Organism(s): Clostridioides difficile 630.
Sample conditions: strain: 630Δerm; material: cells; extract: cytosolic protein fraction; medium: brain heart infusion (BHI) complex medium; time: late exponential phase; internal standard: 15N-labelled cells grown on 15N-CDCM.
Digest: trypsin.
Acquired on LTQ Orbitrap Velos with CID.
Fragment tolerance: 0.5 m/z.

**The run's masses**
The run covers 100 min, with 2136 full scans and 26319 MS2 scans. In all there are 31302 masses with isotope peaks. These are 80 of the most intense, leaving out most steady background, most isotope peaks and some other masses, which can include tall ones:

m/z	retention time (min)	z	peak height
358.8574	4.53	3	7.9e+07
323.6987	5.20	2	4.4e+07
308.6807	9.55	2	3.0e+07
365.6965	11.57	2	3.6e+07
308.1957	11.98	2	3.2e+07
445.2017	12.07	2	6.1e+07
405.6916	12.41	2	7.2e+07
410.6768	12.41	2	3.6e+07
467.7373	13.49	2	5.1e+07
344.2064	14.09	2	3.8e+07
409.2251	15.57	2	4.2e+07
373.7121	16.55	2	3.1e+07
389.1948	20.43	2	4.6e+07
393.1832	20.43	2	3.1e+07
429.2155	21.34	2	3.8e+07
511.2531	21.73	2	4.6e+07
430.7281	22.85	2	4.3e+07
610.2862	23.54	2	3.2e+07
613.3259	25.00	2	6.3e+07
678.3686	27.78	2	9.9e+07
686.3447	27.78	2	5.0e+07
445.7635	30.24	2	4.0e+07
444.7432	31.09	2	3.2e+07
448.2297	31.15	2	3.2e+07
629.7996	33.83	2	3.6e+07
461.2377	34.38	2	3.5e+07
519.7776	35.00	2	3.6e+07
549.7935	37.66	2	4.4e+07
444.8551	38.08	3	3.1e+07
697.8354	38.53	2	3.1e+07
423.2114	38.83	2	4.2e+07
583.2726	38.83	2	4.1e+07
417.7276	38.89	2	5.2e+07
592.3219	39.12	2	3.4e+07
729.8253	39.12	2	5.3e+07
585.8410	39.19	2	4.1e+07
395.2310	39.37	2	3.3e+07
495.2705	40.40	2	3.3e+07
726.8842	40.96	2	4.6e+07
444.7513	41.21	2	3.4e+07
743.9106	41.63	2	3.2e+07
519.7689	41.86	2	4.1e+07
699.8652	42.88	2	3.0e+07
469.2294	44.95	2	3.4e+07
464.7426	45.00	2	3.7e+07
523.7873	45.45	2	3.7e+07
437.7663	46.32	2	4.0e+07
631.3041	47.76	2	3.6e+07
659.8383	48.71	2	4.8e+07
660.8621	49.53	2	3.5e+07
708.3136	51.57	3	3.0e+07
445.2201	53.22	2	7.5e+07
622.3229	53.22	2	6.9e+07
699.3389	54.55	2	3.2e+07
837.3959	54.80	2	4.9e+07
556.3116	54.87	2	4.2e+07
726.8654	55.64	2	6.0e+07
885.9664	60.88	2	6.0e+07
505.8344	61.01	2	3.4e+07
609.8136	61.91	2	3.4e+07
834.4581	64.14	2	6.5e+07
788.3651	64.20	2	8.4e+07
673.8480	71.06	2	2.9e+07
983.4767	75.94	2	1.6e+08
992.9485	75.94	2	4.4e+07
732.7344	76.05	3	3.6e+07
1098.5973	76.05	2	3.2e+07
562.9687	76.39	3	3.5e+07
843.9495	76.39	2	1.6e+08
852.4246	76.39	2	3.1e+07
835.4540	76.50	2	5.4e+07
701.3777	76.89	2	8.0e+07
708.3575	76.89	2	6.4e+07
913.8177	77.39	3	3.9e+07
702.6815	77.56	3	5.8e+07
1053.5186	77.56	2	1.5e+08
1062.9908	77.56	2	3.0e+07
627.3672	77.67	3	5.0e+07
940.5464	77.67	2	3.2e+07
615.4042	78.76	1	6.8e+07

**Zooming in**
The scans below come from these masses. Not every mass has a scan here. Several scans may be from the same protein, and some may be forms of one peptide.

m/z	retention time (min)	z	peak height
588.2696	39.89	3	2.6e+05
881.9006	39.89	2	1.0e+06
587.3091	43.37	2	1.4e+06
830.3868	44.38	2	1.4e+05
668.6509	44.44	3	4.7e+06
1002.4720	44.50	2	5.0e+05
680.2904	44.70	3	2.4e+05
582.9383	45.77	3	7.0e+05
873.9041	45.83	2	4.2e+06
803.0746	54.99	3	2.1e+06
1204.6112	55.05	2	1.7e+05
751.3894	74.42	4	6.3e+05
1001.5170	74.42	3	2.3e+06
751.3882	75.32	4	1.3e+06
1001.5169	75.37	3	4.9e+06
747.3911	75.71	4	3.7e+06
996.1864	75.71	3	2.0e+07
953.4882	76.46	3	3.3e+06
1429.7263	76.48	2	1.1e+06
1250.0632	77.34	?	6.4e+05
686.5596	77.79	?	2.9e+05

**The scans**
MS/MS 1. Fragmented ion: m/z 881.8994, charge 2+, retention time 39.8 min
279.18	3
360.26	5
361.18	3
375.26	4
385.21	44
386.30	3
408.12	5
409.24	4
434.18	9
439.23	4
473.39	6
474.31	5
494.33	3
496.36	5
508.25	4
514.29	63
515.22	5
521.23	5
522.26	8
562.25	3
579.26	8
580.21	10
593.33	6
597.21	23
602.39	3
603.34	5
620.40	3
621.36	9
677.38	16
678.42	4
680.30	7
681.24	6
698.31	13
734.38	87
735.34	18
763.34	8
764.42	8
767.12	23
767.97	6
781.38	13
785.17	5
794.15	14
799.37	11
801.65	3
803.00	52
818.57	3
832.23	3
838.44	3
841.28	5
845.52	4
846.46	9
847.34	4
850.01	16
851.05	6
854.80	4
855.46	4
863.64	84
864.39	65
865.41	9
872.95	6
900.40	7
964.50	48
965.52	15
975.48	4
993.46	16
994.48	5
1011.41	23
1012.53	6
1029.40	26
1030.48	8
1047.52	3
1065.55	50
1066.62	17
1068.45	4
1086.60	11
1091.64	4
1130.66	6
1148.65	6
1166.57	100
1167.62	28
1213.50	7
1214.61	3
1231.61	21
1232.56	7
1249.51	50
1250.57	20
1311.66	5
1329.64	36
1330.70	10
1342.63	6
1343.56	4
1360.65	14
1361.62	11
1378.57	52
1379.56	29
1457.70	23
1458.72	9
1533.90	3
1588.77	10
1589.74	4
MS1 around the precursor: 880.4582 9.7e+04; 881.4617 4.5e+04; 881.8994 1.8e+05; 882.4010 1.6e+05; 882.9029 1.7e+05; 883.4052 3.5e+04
Peak labels: 385.21 is y3; 514.29 is y4; 677.38 is y5; 734.38 is y6; 863.64 is y7; 964.50 is y8; 1065.55 is y9; 1166.57 is y10; 1329.64 is y11; 1457.70 is y12; 803.00 is y13^2; 838.44 is y14^2; 434.18 is b4; 597.21 is b5; 698.31 is b6; 799.37 is b7; 900.40 is b8; 1029.40 is b9; 1086.60 is b10; 1249.51 is b11; 1378.57 is b12; 1588.77 is b14; 496.36 is y4-18; 845.52 is y7-18; 846.46 is y7-17; 1047.52 is y9-18; 1148.65 is y10-18; 1311.66 is y11-18; 579.26 is b5-18; 580.21 is b5-17; 680.30 is b6-18; 781.38 is b7-18; 1011.41 is b9-18; 1068.45 is b10-18; 872.95 is p-18^2; 386.30 is y3 13C; 515.22 is y4 13C; 678.42 is y5 13C; 735.34 is y6 13C; 847.34 is y7-17 13C; 965.52 is y8 13C; 1030.48 is b9 13C; 1066.62 is y9 13C; 1167.62 is y10 13C; 1250.57 is b11 13C; 1330.70 is y11 13C; 1379.56 is b12 13C; 1458.72 is y12 13C; 1589.74 is b14 13C
Rank 1: SAM[Oxidation]QYTTTEGYEPLR
ID confidence: confident, 99%
Lower-ranked matches: none
From: Aminotransferase (CD630_36640, Q181R8)

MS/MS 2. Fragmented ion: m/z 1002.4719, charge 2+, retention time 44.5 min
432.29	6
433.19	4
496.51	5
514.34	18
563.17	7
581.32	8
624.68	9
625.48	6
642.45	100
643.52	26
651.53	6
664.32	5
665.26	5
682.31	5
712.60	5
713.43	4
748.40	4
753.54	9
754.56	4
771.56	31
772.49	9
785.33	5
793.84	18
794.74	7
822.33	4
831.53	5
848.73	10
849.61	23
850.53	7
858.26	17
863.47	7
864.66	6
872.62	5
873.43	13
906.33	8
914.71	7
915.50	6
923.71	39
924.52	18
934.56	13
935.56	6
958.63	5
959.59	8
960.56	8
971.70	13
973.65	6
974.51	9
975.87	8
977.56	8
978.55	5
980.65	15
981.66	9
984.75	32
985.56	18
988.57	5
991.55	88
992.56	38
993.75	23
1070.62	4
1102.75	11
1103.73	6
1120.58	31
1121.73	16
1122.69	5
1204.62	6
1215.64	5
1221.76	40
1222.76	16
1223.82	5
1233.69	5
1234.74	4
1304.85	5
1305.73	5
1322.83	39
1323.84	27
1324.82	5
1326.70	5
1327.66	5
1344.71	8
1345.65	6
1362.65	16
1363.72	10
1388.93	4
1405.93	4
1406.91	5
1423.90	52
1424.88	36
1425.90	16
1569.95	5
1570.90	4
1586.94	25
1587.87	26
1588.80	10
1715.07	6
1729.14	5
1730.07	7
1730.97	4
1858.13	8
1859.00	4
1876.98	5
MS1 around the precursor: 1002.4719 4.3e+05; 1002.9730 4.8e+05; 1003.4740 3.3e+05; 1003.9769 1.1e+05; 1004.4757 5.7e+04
Peak labels: 432.29 is y3; 642.45 is y5; 771.56 is y6; 934.56 is y7; 991.55 is y8; 496.51 is y8^2; 1120.58 is y9; 1221.76 is y10; 1322.83 is y11; 1423.90 is y12; 712.60 is y12^2; 1586.94 is y13; 1715.07 is y14; 858.26 is y14^2; 923.71 is y15^2; 581.32 is b5; 682.31 is b6; 1070.62 is b10; 1233.69 is b11; 1362.65 is b12; 1858.13 is b16; 753.54 is y6-18; 973.65 is y8-18; 974.51 is y8-17; 1102.75 is y9-18; 1204.62 is y10-17; 1304.85 is y11-18; 1305.73 is y11-17; 1405.93 is y12-18; 1406.91 is y12-17; 1569.95 is y13-17; 664.32 is b6-18; 1215.64 is b11-18; 1344.71 is b12-18; 643.52 is y5 13C; 772.49 is y6 13C; 935.56 is y7 13C; 992.56 is y8 13C; 1121.73 is y9 13C; 1222.76 is y10 13C; 1234.74 is b11 13C; 1323.84 is y11 13C; 1363.72 is b12 13C; 1424.88 is y12 13C; 1570.90 is y13-17 13C; 1587.87 is y13 13C; 1859.00 is b16 13C
Rank 1: SAMQYTTTEGYEPLREK
ID confidence: confident, 99%
Lower-ranked matches: none
From: Aminotransferase (CD630_36640, Q181R8)

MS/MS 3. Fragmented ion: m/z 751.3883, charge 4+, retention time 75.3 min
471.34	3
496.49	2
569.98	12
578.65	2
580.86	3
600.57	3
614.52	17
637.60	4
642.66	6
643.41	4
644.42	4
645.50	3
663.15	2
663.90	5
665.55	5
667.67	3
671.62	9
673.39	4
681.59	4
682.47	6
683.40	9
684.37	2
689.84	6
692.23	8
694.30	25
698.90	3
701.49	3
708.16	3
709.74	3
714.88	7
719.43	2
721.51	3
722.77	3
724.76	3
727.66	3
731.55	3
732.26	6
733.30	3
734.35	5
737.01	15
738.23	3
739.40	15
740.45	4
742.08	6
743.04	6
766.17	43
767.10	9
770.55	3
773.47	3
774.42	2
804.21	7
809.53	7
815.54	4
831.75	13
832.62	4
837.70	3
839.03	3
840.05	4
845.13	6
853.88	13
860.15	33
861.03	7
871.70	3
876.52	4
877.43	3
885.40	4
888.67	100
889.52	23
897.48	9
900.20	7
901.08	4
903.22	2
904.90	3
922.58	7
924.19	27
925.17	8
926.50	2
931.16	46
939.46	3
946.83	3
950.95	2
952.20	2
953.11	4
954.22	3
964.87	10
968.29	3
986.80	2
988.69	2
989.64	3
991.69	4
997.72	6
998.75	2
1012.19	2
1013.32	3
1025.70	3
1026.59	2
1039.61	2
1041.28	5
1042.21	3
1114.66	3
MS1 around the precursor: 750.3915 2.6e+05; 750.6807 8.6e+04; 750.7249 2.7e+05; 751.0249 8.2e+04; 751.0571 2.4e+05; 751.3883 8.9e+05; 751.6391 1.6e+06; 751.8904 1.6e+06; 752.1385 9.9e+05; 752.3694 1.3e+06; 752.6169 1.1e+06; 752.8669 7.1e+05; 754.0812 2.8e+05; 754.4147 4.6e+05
Peak labels: 876.52 is y7; 766.17 is y13^2; 831.75 is y14^2; 860.15 is y15^2; 888.67 is y16^2; 924.19 is y17^2; 471.34 is b4; 809.53 is b7; 922.58 is b8; 614.52 is b11^2; 671.62 is b13^2; 737.01 is b14^2
Rank 1: LTQQPQIISFAGGMPAPELFPVEEM[Oxidation]KK
ID confidence: probable, 85%
Lower-ranked matches: none
From: Aminotransferase (CD630_36640, Q181R8)

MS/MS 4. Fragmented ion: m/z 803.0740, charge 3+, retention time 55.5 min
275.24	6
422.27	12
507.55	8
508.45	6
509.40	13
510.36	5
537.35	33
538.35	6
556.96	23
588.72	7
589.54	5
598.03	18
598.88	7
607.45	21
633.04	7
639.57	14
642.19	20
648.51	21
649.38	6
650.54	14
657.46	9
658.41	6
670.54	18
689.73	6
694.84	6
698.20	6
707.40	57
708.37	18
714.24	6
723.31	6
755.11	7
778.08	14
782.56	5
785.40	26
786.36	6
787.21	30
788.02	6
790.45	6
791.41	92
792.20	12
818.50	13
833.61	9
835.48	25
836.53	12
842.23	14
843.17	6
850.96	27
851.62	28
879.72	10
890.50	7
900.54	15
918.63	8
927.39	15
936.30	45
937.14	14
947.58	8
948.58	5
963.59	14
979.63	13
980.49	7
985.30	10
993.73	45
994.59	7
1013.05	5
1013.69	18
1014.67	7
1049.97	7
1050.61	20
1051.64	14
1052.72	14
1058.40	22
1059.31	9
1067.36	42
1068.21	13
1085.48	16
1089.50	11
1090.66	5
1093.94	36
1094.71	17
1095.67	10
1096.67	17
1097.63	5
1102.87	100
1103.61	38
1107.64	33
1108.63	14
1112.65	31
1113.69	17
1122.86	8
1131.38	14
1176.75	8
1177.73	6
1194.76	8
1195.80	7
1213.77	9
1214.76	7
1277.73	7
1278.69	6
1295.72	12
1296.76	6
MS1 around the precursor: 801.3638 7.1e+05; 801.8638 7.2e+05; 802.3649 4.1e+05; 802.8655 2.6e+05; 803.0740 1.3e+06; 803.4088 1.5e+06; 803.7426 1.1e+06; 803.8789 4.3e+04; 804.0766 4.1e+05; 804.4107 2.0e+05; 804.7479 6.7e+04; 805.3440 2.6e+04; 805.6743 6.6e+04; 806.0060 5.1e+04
Peak labels: 275.24 is y3; 422.27 is y4; 537.35 is y5; 650.54 is y6; 707.40 is y7; 835.48 is y8; 963.59 is y9; 1050.61 is y10; 1107.64 is y11; 1194.76 is y12; 598.03 is y12^2; 1295.72 is y13; 648.51 is y13^2; 1096.67 is y21^2; 900.54 is b8; 1013.69 is b9; 507.55 is b9^2; 1112.65 is b10; 556.96 is b10^2; 1213.77 is b11; 607.45 is b11^2; 787.21 is b15^2; 850.96 is b16^2; 879.72 is b17^2; 936.30 is b18^2; 993.73 is b19^2; 1067.36 is b20^2; 1102.87 is b21^2; 1131.38 is b22^2; 670.54 is b13-18^2; 778.08 is b15-18^2; 538.35 is y5 13C; 708.37 is y7 13C; 836.53 is y8 13C; 1014.67 is b9 13C; 1051.64 is y10 13C; 1108.63 is y11 13C; 1113.69 is b10 13C; 1195.80 is y12 13C; 1214.76 is b11 13C; 1296.76 is y13 13C
Rank 1: TNVNKDDILVTSGSQQGLDFAGK
ID confidence: confident, 99%
Lower-ranked matches: none
From: Aminotransferase (CD630_36640, Q181R8)

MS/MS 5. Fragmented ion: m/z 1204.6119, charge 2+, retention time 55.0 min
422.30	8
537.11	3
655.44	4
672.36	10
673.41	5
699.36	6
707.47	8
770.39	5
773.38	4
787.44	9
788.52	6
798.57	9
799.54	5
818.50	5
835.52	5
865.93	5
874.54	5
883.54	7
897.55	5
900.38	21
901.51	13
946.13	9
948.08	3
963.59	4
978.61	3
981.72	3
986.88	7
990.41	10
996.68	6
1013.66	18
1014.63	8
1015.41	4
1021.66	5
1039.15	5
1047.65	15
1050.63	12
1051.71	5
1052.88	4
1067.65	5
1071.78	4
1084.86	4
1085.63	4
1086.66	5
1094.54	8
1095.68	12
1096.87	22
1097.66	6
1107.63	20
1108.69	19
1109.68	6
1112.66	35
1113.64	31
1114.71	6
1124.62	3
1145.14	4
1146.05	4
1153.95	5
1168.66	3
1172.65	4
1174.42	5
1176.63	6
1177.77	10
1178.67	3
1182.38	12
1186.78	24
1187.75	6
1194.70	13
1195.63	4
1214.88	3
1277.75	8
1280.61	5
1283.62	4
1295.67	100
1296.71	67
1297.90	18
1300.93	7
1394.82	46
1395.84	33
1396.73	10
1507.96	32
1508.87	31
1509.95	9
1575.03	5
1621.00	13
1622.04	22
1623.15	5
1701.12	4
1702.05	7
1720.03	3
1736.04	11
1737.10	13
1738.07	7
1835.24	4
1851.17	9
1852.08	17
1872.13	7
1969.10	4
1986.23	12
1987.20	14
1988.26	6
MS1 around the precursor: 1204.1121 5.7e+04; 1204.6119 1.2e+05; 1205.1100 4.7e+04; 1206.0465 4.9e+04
Peak labels: 422.30 is y4; 707.47 is y7; 835.52 is y8; 963.59 is y9; 1050.63 is y10; 1107.63 is y11; 1194.70 is y12; 1295.67 is y13; 1394.82 is y14; 1507.96 is y15; 1621.00 is y16; 1736.04 is y17; 1851.17 is y18; 990.41 is y19^2; 1096.87 is y21^2; 672.36 is b6; 787.44 is b7; 900.38 is b8; 1013.66 is b9; 1112.66 is b10; 1300.93 is b12; 1986.23 is b19; 818.50 is y8-17; 1176.63 is y12-18; 1277.75 is y13-18; 655.44 is b6-17; 770.39 is b7-17; 883.54 is b8-17; 996.68 is b9-17; 1095.68 is b10-17; 1969.10 is b19-17; 1084.86 is a10; 673.41 is b6 13C; 901.51 is b8 13C; 1014.63 is b9 13C; 1051.71 is y10 13C; 1113.64 is b10 13C; 1195.63 is y12 13C; 1296.71 is y13 13C; 1395.84 is y14 13C; 1508.87 is y15 13C; 1737.10 is y17 13C; 1987.20 is b19 13C
Rank 1: TNVNKDDILVTSGSQQGLDFAGK isolated at M+1
ID confidence: possible, 55%
Lower-ranked matches: TNVN[Deamidated]KDDILVTSGSQQGLDFAGK (possible, 40%); TN[Deamidated]VNKDDILVTSGSQQGLDFAGK (unlikely, 5%)
From: Aminotransferase (CD630_36640, Q181R8)

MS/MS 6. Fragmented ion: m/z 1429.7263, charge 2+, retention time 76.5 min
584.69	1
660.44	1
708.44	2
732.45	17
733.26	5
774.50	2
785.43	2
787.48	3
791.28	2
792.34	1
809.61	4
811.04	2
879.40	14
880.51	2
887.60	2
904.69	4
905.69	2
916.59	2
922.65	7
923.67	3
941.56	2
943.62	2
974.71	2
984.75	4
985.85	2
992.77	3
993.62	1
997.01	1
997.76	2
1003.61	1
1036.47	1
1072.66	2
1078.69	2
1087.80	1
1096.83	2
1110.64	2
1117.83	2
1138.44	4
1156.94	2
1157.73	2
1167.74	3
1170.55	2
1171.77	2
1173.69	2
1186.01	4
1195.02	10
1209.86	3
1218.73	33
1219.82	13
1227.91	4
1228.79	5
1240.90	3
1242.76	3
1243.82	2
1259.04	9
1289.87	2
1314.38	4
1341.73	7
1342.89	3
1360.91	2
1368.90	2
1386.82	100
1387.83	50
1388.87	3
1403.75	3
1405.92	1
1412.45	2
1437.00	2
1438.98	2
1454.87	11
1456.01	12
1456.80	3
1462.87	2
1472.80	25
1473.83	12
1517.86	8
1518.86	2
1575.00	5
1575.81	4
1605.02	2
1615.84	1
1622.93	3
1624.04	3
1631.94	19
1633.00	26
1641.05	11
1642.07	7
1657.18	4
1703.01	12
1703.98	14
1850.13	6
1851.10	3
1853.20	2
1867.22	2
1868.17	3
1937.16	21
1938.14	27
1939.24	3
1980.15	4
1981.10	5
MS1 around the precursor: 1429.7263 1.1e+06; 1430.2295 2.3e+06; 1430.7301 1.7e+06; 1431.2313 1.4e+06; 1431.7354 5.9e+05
Compared with scan 3, the neutral mass is about 144.09 Da lighter. Recurring here: scan 3's b7 and b8. Moved by the same mass: scan 3's y7 to 732.45 (y6 here).
Peak labels: 732.45 is y6; 879.40 is y7; 1218.73 is y10; 1289.87 is y11; 1386.82 is y12; 1517.86 is y13; 1575.00 is y14; 1631.94 is y15; 1703.01 is y16; 1937.16 is y18; 1195.02 is y22^2; 1259.04 is y23^2; 809.61 is b7; 922.65 is b8; 1227.91 is b11; 1341.73 is b13; 1472.80 is b14; 1641.05 is b16; 1980.15 is b19; 974.71 is y8-18; 1368.90 is y12-18; 904.69 is b8-18; 1209.86 is b11-18; 1454.87 is b14-18; 1456.01 is b14-17; 1622.93 is b16-18; 733.26 is y6 13C; 880.51 is y7 13C; 923.67 is b8 13C; 1219.82 is y10 13C; 1342.89 is b13 13C; 1387.83 is y12 13C; 1473.83 is b14 13C; 1518.86 is y13 13C; 1575.81 is y14 13C; 1642.07 is b16 13C; 1703.98 is y16 13C; 1938.14 is y18 13C; 1981.10 is b19 13C
Rank 1: LTQQPQIISFAGGMPAPELFPVEEMK
ID confidence: confident, 99%
Lower-ranked matches: none
From: Aminotransferase (CD630_36640, Q181R8)

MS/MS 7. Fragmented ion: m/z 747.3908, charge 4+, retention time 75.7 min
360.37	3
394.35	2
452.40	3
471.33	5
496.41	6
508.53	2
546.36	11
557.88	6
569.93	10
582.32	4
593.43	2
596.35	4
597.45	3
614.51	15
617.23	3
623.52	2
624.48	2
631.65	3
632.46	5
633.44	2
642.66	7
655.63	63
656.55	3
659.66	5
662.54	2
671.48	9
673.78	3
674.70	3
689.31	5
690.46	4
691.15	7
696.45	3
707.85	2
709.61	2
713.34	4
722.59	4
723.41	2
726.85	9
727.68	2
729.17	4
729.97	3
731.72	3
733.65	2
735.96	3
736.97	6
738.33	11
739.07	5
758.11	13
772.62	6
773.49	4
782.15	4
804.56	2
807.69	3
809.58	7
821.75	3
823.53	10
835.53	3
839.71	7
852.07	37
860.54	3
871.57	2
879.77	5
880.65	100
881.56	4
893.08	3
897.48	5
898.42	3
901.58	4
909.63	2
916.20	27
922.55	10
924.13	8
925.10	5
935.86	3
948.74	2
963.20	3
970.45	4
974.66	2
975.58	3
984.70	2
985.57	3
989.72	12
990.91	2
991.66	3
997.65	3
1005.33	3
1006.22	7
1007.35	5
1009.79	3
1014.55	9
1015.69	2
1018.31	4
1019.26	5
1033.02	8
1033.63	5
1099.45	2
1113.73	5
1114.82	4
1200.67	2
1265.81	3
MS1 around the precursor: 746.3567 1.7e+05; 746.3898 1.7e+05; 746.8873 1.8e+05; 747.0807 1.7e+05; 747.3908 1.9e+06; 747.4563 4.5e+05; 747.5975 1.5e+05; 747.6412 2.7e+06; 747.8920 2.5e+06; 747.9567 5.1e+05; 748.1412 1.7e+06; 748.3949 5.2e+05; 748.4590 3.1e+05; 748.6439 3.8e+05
Compared with scan 3, the neutral mass is about 15.99 Da lighter. Recurring here: scan 3's b4, b7, b8, b11^2 and b13^2. Shifted by that mass, divided by the ion's charge: scan 3's y13^2 to 758.11, y14^2 to 823.53, y15^2 to 852.07, y16^2 to 880.65, y17^2 to 916.20.
Peak labels: 758.11 is y13^2; 823.53 is y14^2; 852.07 is y15^2; 880.65 is y16^2; 916.20 is y17^2; 989.72 is y18^2; 726.85 is y20^3; 471.33 is b4; 696.45 is b6; 809.58 is b7; 922.55 is b8; 614.51 is b11^2; 671.48 is b13^2
Rank 1: LTQQPQIISFAGGMPAPELFPVEEMKK
ID confidence: confident, 99%
Lower-ranked matches: none
From: Aminotransferase (CD630_36640, Q181R8)

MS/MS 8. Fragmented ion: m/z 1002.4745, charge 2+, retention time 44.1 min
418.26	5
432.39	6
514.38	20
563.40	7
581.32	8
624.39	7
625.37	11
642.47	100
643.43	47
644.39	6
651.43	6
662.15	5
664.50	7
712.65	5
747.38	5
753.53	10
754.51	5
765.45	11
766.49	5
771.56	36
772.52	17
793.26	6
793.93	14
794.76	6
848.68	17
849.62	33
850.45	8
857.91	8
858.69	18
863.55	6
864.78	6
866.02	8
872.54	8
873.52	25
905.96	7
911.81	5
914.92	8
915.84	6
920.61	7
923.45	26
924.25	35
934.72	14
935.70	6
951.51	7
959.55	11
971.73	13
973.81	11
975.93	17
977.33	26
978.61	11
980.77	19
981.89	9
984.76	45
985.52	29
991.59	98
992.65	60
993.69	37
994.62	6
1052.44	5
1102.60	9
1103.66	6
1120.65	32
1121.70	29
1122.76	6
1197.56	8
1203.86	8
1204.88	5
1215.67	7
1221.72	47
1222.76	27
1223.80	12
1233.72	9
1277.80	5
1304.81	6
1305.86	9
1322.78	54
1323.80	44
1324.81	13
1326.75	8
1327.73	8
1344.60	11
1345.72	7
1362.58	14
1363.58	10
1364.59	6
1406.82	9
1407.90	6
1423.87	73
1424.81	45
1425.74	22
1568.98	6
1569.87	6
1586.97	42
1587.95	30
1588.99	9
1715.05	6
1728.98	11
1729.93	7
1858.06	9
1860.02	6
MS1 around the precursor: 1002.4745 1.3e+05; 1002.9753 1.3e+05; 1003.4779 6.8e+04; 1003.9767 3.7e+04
Same precursor as scan 2 and at about the same time. Shared peaks include that scan's y9, y10, y11, y12, y12^2, y13, y14 and y15^2.
Peak labels: 432.39 is y3; 642.47 is y5; 771.56 is y6; 934.72 is y7; 991.59 is y8; 1120.65 is y9; 1221.72 is y10; 1322.78 is y11; 662.15 is y11^2; 1423.87 is y12; 712.65 is y12^2; 1586.97 is y13; 793.93 is y13^2; 1715.05 is y14; 923.45 is y15^2; 418.26 is b4; 581.32 is b5; 1233.72 is b11; 1362.58 is b12; 1728.98 is b15; 1858.06 is b16; 624.39 is y5-18; 753.53 is y6-18; 1102.60 is y9-18; 1304.81 is y11-18; 1406.82 is y12-17; 1568.98 is y13-18; 563.40 is b5-18; 664.50 is b6-18; 765.45 is b7-18; 1052.44 is b10-18; 1215.67 is b11-18; 1344.60 is b12-18; 643.43 is y5 13C; 772.52 is y6 13C; 935.70 is y7 13C; 992.65 is y8 13C; 1222.76 is y10 13C; 1323.80 is y11 13C; 1363.58 is b12 13C; 1407.90 is y12-17 13C; 1424.81 is y12 13C; 1587.95 is y13 13C; 1729.93 is b15 13C
Rank 1: SAMQYTTTEGYEPLREK
ID confidence: confident, 99%
Lower-ranked matches: none
From: Aminotransferase (CD630_36640, Q181R8)

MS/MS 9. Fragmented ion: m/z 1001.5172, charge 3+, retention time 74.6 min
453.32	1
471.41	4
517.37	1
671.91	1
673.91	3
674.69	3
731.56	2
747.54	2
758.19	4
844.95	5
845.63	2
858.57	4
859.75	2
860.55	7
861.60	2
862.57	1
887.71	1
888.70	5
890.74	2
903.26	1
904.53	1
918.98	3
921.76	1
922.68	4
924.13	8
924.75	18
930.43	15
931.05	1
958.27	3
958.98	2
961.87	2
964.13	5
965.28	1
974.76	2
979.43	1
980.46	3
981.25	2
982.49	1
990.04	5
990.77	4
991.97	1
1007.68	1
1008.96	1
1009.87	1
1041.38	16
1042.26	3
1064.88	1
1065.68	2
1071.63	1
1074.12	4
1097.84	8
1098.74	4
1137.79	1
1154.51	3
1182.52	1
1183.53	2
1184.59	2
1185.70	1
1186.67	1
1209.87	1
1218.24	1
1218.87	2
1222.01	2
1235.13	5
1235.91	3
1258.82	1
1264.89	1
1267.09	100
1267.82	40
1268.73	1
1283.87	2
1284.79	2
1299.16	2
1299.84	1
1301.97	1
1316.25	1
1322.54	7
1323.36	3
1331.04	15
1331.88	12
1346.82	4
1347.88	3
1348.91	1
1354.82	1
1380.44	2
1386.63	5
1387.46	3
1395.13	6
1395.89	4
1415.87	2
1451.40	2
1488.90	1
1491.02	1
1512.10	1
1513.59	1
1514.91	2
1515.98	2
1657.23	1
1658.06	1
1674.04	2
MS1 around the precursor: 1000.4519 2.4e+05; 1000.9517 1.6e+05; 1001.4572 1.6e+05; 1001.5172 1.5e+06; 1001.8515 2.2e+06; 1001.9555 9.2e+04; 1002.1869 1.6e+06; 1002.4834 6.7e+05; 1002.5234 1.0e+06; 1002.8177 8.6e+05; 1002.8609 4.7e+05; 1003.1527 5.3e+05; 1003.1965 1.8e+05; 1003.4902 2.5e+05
Same neutral mass as scan 3, at another charge. A modification may sit on another residue here, which would move the fragments between the two sites. Shared peaks include scan 3's b4, b8, y16^2 and y17^2.
Peak labels: 860.55 is y7; 1346.82 is y11; 673.91 is y11^2; 758.19 is y13^2; 888.70 is y16^2; 924.13 is y17^2; 1041.38 is y19^2; 1097.84 is y20^2; 1267.09 is y23^2; 844.95 is y23^3; 1331.04 is y24^2; 930.43 is y25^3; 471.41 is b4; 922.68 is b8; 1267.82 is b12-17; 861.60 is y7 13C; 1268.73 is b12-17 13C; 1347.88 is y11 13C
Rank 1: LTQQPQIISFAGGM[Oxidation]PAPELFPVEEMKK
ID confidence: confident, 99%
Lower-ranked matches: none
From: Aminotransferase (CD630_36640, Q181R8)

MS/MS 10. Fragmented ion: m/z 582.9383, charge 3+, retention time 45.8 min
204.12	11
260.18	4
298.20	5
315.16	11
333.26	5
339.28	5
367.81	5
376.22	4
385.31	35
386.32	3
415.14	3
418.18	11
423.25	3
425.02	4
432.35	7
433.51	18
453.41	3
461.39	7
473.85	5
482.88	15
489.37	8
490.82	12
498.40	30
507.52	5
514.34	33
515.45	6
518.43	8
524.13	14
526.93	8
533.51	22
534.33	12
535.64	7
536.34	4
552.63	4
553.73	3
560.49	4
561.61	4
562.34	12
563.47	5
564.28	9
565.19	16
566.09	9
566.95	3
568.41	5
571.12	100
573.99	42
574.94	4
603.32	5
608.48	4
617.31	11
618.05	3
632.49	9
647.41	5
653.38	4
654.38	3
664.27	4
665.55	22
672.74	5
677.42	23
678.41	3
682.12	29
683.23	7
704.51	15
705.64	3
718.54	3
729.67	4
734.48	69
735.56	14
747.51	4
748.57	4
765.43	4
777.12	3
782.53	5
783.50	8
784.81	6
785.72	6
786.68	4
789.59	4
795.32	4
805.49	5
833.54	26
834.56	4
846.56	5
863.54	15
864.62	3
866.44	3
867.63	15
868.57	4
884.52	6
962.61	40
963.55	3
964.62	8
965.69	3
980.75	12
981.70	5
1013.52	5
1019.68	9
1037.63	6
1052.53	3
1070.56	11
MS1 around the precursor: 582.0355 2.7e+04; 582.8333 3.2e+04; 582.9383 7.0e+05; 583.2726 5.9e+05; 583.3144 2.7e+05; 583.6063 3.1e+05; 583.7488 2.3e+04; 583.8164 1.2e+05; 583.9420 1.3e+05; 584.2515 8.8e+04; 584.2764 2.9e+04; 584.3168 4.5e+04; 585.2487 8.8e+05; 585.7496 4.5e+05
Relative to scan 1, the neutral mass is about 15.99 Da lighter. Recurring here: that scan's y3, y4, y5, y6, y7 and y8. Moved by the same mass: scan 1's b4 to 418.18, b7 to 783.50, b8 to 884.52, b9 to 1013.52, b10 to 1070.56.
Peak labels: 385.31 is y3; 514.34 is y4; 677.42 is y5; 734.48 is y6; 863.54 is y7; 432.35 is y7^2; 964.62 is y8; 482.88 is y8^2; 533.51 is y9^2; 665.55 is y11^2; 418.18 is b4; 783.50 is b7; 884.52 is b8; 1013.52 is b9; 1070.56 is b10; 617.31 is b11^2; 682.12 is b12^2; 564.28 is b5-17; 866.44 is b8-18; 498.40 is b9-18^2; 386.32 is y3 13C; 515.45 is y4 13C; 678.41 is y5 13C; 735.56 is y6 13C; 864.62 is y7 13C; 965.69 is y8 13C
Rank 1: SAMQYTTTEGYEPLR
ID confidence: confident, 99%
Lower-ranked matches: none
From: Aminotransferase (CD630_36640, Q181R8)

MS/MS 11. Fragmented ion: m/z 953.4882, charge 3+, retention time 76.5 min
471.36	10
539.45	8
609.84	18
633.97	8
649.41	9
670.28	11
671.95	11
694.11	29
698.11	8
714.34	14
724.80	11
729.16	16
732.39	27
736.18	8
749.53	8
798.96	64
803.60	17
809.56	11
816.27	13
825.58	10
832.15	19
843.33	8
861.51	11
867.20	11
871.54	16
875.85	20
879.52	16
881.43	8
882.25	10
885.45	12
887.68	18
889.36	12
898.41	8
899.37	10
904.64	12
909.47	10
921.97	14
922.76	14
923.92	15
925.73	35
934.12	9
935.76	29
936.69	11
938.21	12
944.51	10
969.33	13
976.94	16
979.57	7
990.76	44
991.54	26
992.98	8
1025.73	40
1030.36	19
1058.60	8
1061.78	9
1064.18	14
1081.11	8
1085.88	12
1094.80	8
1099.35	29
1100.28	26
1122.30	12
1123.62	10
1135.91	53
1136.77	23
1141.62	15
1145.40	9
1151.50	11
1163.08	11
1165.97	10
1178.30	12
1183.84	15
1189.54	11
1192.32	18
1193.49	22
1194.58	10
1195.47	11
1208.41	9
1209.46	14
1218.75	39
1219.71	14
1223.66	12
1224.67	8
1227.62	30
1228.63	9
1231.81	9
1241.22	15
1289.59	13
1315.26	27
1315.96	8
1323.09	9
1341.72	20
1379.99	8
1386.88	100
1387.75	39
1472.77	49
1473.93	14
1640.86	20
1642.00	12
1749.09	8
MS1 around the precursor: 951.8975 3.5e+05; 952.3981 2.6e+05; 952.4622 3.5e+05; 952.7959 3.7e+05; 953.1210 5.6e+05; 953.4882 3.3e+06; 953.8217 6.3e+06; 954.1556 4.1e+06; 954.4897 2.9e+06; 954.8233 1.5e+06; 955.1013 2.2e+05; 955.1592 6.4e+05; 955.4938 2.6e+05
The same neutral mass as scan 6, at another charge and at about the same time. Recurring here: that scan's b13, b14, b16, y6, y7, y10, y11 and y12.
Peak labels: 732.39 is y6; 879.52 is y7; 1218.75 is y10; 609.84 is y10^2; 1289.59 is y11; 1386.88 is y12; 694.11 is y12^2; 925.73 is y17^2; 969.33 is y18^2; 1025.73 is y19^2; 471.36 is b4; 809.56 is b7; 1227.62 is b11; 1341.72 is b13; 1472.77 is b14; 1640.86 is b16; 934.12 is b18^2; 990.76 is b19^2; 1064.18 is b20^2; 714.34 is y6-18; 1219.71 is y10 13C; 1228.63 is b11 13C; 1387.75 is y12 13C; 1473.93 is b14 13C; 1642.00 is b16 13C
Rank 1: LTQQPQIISFAGGMPAPELFPVEEMK
ID confidence: confident, 99%
Lower-ranked matches: none
From: Aminotransferase (CD630_36640, Q181R8)

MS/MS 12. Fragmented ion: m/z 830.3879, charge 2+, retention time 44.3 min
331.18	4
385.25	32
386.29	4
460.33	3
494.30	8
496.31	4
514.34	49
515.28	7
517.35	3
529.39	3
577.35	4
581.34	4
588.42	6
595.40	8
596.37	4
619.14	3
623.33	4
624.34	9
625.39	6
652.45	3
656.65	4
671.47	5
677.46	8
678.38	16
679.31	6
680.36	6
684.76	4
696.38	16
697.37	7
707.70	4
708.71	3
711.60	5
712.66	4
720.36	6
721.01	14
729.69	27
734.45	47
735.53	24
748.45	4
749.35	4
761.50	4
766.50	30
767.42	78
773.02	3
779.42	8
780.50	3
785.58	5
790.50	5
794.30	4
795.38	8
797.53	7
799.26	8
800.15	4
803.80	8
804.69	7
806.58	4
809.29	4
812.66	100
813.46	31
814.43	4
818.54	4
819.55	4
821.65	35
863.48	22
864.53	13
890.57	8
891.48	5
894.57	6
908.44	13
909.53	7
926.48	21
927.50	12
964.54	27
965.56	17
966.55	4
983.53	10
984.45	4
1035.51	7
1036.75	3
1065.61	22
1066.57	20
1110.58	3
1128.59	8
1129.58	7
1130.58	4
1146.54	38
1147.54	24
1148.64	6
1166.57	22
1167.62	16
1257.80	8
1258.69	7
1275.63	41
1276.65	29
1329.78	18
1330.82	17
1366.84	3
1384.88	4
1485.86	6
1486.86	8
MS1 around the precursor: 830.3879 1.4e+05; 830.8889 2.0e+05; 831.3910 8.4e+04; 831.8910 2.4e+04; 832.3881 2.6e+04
Relative to scan 10, this peptide measures about 87.03 Da lighter. Shared peaks include that scan's y3, y4, y5, y6, y7 and y8. Shifted by that mass: that scan's b4 to 331.18 (b3 here), b7 to 696.38 (b6 here), b8 to 797.53 (b7 here), b9 to 926.48 (b8 here), b10 to 983.53 (b9 here).
Peak labels: 385.25 is y3; 514.34 is y4; 677.46 is y5; 734.45 is y6; 863.48 is y7; 964.54 is y8; 1065.61 is y9; 1166.57 is y10; 1329.78 is y11; 729.69 is y12^2; 331.18 is b3; 494.30 is b4; 595.40 is b5; 696.38 is b6; 797.53 is b7; 926.48 is b8; 983.53 is b9; 1146.54 is b10; 1275.63 is b11; 1485.86 is b13; 496.31 is y4-18; 577.35 is b5-18; 678.38 is b6-18; 779.42 is b7-18; 908.44 is b8-18; 1128.59 is b10-18; 821.65 is p-18^2; 386.29 is y3 13C; 515.28 is y4 13C; 596.37 is b5 13C; 697.37 is b6 13C; 735.53 is y6 13C; 864.53 is y7 13C; 927.50 is b8 13C; 965.56 is y8 13C; 984.45 is b9 13C; 1147.54 is b10 13C; 1167.62 is y10 13C; 1276.65 is b11 13C; 1330.82 is y11 13C
Rank 1: AMQYTTTEGYEPLR
ID confidence: confident, 99%
Lower-ranked matches: none
From: Aminotransferase (CD630_36640, Q181R8)

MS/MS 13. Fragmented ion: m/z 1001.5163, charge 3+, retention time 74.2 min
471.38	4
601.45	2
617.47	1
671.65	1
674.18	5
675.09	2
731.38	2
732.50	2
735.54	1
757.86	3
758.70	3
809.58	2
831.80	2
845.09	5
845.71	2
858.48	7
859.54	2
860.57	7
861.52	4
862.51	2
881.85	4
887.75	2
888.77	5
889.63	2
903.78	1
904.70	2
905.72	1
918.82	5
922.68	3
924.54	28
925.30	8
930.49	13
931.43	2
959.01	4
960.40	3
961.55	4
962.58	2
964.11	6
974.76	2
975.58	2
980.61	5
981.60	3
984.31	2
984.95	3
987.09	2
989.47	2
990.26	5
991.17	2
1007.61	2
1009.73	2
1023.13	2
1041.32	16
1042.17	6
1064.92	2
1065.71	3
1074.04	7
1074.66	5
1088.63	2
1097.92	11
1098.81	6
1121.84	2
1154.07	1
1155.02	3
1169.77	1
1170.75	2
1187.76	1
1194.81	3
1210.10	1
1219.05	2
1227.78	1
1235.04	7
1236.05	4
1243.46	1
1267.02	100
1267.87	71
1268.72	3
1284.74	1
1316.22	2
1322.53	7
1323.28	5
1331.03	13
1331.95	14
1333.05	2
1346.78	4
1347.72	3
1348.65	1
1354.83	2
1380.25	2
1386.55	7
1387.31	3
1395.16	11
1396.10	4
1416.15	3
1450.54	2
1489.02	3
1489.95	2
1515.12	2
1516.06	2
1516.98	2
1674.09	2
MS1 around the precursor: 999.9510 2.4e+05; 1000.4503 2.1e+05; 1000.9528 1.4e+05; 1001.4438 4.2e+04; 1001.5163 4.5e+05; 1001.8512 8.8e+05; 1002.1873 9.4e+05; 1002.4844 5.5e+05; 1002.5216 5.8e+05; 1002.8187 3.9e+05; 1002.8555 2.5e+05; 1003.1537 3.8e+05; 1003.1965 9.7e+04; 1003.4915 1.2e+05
The same precursor as scan 9 and at about the same time. Recurring here: that scan's b8, y11, y13^2, y19^2, y20^2, y23^2, y24^2 and y25^3.
Peak labels: 1346.78 is y11; 757.86 is y13^2; 1041.32 is y19^2; 1097.92 is y20^2; 1267.02 is y23^2; 1331.03 is y24^2; 1395.16 is y25^2; 930.49 is y25^3; 471.38 is b4; 922.68 is b8; 1009.73 is b9; 1347.72 is y11 13C
Rank 1: LTQQPQIISFAGGM[Oxidation]PAPELFPVEEMKK
ID confidence: confident, 99%
Lower-ranked matches: none
From: Aminotransferase (CD630_36640, Q181R8)

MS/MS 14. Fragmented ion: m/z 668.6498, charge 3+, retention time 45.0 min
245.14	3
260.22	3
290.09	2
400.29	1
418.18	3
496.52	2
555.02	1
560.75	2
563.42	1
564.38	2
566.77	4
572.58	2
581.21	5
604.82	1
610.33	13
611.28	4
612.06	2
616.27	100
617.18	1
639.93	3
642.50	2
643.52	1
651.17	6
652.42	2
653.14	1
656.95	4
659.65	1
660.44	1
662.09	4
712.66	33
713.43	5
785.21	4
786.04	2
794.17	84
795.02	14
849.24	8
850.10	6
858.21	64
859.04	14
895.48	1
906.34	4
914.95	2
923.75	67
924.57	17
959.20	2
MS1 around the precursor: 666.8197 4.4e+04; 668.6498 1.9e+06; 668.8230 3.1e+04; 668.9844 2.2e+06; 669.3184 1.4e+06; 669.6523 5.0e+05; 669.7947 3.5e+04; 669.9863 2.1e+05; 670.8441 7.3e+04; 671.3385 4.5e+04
Same neutral mass as scan 2, in a different charge state. The peaks in common include that scan's b5, y12^2, y14^2 and y15^2.
Peak labels: 560.75 is y9^2; 662.09 is y11^2; 712.66 is y12^2; 794.17 is y13^2; 858.21 is y14^2; 572.58 is y14^3; 923.75 is y15^2; 616.27 is y15^3; 639.93 is y16^3; 418.18 is b4; 581.21 is b5; 610.33 is y15-18^3 or y15-17^3; 849.24 is y14-18^2 or y14-17^2
Rank 1: SAMQYTTTEGYEPLREK
ID confidence: confident, 99%
Lower-ranked matches: none
From: Aminotransferase (CD630_36640, Q181R8)

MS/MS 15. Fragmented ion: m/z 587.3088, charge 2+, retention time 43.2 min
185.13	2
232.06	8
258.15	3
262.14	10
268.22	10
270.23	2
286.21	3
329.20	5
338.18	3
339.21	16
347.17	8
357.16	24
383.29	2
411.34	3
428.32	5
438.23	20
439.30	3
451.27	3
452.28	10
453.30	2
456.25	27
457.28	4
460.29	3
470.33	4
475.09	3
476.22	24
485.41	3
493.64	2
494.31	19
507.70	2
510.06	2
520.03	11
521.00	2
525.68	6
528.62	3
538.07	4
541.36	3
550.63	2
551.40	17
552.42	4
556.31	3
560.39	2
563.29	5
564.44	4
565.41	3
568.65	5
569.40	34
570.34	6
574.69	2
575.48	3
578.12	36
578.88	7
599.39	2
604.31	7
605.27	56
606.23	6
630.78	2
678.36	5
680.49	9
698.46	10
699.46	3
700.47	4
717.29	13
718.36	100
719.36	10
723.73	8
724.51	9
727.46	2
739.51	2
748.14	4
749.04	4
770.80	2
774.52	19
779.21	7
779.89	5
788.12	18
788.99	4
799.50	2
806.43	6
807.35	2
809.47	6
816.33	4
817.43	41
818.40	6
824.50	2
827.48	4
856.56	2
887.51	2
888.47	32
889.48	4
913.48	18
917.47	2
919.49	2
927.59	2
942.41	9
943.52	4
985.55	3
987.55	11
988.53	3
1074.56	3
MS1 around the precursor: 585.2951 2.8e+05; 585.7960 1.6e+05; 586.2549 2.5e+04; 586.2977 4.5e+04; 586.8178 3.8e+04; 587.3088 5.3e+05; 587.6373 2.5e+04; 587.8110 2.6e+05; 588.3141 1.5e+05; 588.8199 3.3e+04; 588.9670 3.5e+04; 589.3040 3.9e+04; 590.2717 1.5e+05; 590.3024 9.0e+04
Peak labels: 232.06 is y2; 347.17 is y3; 476.22 is y4; 605.27 is y5; 718.36 is y6; 817.43 is y7; 888.47 is y8; 987.55 is y9; 494.31 is y9^2; 1074.56 is y10; 286.21 is b3; 357.16 is b4; 456.25 is b5; 569.40 is b6; 698.46 is b7; 827.48 is b8; 942.41 is b9; 268.22 is b3-18; 339.21 is b4-18; 438.23 is b5-18; 551.40 is b6-18; 680.49 is b7-18; 809.47 is b8-18; 258.15 is a3; 428.32 is a5; 541.36 is a6; 578.12 is p-18^2; 439.30 is b5-18 13C; 457.28 is b5 13C; 552.42 is b6-18 13C; 570.34 is b6 13C; 606.23 is y5 13C; 699.46 is b7 13C; 719.36 is y6 13C; 818.40 is y7 13C; 889.48 is y8 13C; 943.52 is b9 13C; 988.53 is y9 13C
Rank 1: VSVAVLEEN[Deamidated]GR
ID confidence: confident, 99%
Lower-ranked matches: none
From: Aminotransferase (CD630_36640, Q181R8)

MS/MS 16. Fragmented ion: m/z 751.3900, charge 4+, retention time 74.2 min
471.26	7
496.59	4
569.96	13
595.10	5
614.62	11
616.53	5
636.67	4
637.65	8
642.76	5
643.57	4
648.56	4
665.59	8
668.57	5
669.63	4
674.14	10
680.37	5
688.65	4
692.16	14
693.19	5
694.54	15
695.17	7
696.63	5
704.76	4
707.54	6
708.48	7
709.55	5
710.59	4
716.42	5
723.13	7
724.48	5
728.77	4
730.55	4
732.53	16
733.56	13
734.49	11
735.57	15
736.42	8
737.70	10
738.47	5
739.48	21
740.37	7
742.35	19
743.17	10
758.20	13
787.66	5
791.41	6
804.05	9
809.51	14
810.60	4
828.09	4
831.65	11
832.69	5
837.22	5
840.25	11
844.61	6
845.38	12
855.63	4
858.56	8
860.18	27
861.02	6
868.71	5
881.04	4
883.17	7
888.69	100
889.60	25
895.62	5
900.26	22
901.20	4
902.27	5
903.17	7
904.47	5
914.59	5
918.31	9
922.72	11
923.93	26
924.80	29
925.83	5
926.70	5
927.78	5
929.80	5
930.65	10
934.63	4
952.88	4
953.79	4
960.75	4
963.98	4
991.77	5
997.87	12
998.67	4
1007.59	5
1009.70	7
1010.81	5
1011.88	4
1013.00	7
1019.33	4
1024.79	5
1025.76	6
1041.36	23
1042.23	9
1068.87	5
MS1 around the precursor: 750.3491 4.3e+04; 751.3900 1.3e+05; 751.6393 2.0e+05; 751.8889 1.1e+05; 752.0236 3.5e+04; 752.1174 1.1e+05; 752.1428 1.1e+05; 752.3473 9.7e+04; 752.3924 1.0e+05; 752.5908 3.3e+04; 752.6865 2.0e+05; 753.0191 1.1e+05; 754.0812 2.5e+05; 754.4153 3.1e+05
The same neutral mass as scan 9, in a different charge state and at about the same time. The peaks in common include that scan's b4, b8, y11^2, y13^2, y16^2, y17^2 and y19^2.
Peak labels: 1007.59 is y8; 674.14 is y11^2; 758.20 is y13^2; 831.65 is y14^2; 860.18 is y15^2; 888.69 is y16^2; 923.93 is y17^2; 997.87 is y18^2; 1041.36 is y19^2; 694.54 is y19^3; 471.26 is b4; 809.51 is b7; 922.72 is b8; 1009.70 is b9; 810.60 is b7 13C; 1010.81 is b9 13C
Rank 1: LTQQPQIISFAGGM[Oxidation]PAPELFPVEEMKK
ID confidence: confident, 98%
Lower-ranked matches: none
From: Aminotransferase (CD630_36640, Q181R8)

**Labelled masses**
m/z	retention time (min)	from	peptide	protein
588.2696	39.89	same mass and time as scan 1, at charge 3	SAM[Oxidation]QYTTTEGYEPLR	Aminotransferase (Q181R8)
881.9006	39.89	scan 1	SAM[Oxidation]QYTTTEGYEPLR	Aminotransferase (Q181R8)
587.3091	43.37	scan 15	VSVAVLEEN[Deamidated]GR	Aminotransferase (Q181R8)
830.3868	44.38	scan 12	AMQYTTTEGYEPLR	Aminotransferase (Q181R8)
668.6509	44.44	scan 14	SAMQYTTTEGYEPLREK	Aminotransferase (Q181R8)
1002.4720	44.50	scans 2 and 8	SAMQYTTTEGYEPLREK	Aminotransferase (Q181R8)
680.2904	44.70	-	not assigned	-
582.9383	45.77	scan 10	SAMQYTTTEGYEPLR	Aminotransferase (Q181R8)
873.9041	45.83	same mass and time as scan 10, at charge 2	SAMQYTTTEGYEPLR	Aminotransferase (Q181R8)
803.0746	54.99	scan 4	TNVNKDDILVTSGSQQGLDFAGK	Aminotransferase (Q181R8)
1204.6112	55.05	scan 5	TNVNKDDILVTSGSQQGLDFAGK isolated at M+1 (uncertain)	Aminotransferase (Q181R8)
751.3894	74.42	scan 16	LTQQPQIISFAGGM[Oxidation]PAPELFPVEEMKK	Aminotransferase (Q181R8)
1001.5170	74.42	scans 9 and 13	LTQQPQIISFAGGM[Oxidation]PAPELFPVEEMKK	Aminotransferase (Q181R8)
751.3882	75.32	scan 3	LTQQPQIISFAGGMPAPELFPVEEM[Oxidation]KK	Aminotransferase (Q181R8)
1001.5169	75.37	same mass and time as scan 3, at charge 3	LTQQPQIISFAGGMPAPELFPVEEM[Oxidation]KK	Aminotransferase (Q181R8)
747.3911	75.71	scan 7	LTQQPQIISFAGGMPAPELFPVEEMKK	Aminotransferase (Q181R8)
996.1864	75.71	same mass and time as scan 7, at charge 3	LTQQPQIISFAGGMPAPELFPVEEMKK	Aminotransferase (Q181R8)
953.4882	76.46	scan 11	LTQQPQIISFAGGMPAPELFPVEEMK	Aminotransferase (Q181R8)
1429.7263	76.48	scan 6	LTQQPQIISFAGGMPAPELFPVEEMK	Aminotransferase (Q181R8)
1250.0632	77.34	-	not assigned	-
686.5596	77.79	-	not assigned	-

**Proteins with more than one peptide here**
- Scans 1, 2, 3, 4, 5, 6, 7, 8, 9, 10, 11, 12, 13, 14, 15 and 16: 7 peptides of Aminotransferase (CD630_36640, Q181R8). These scans cover residues 23-77 and 88-110 of its 398 residues.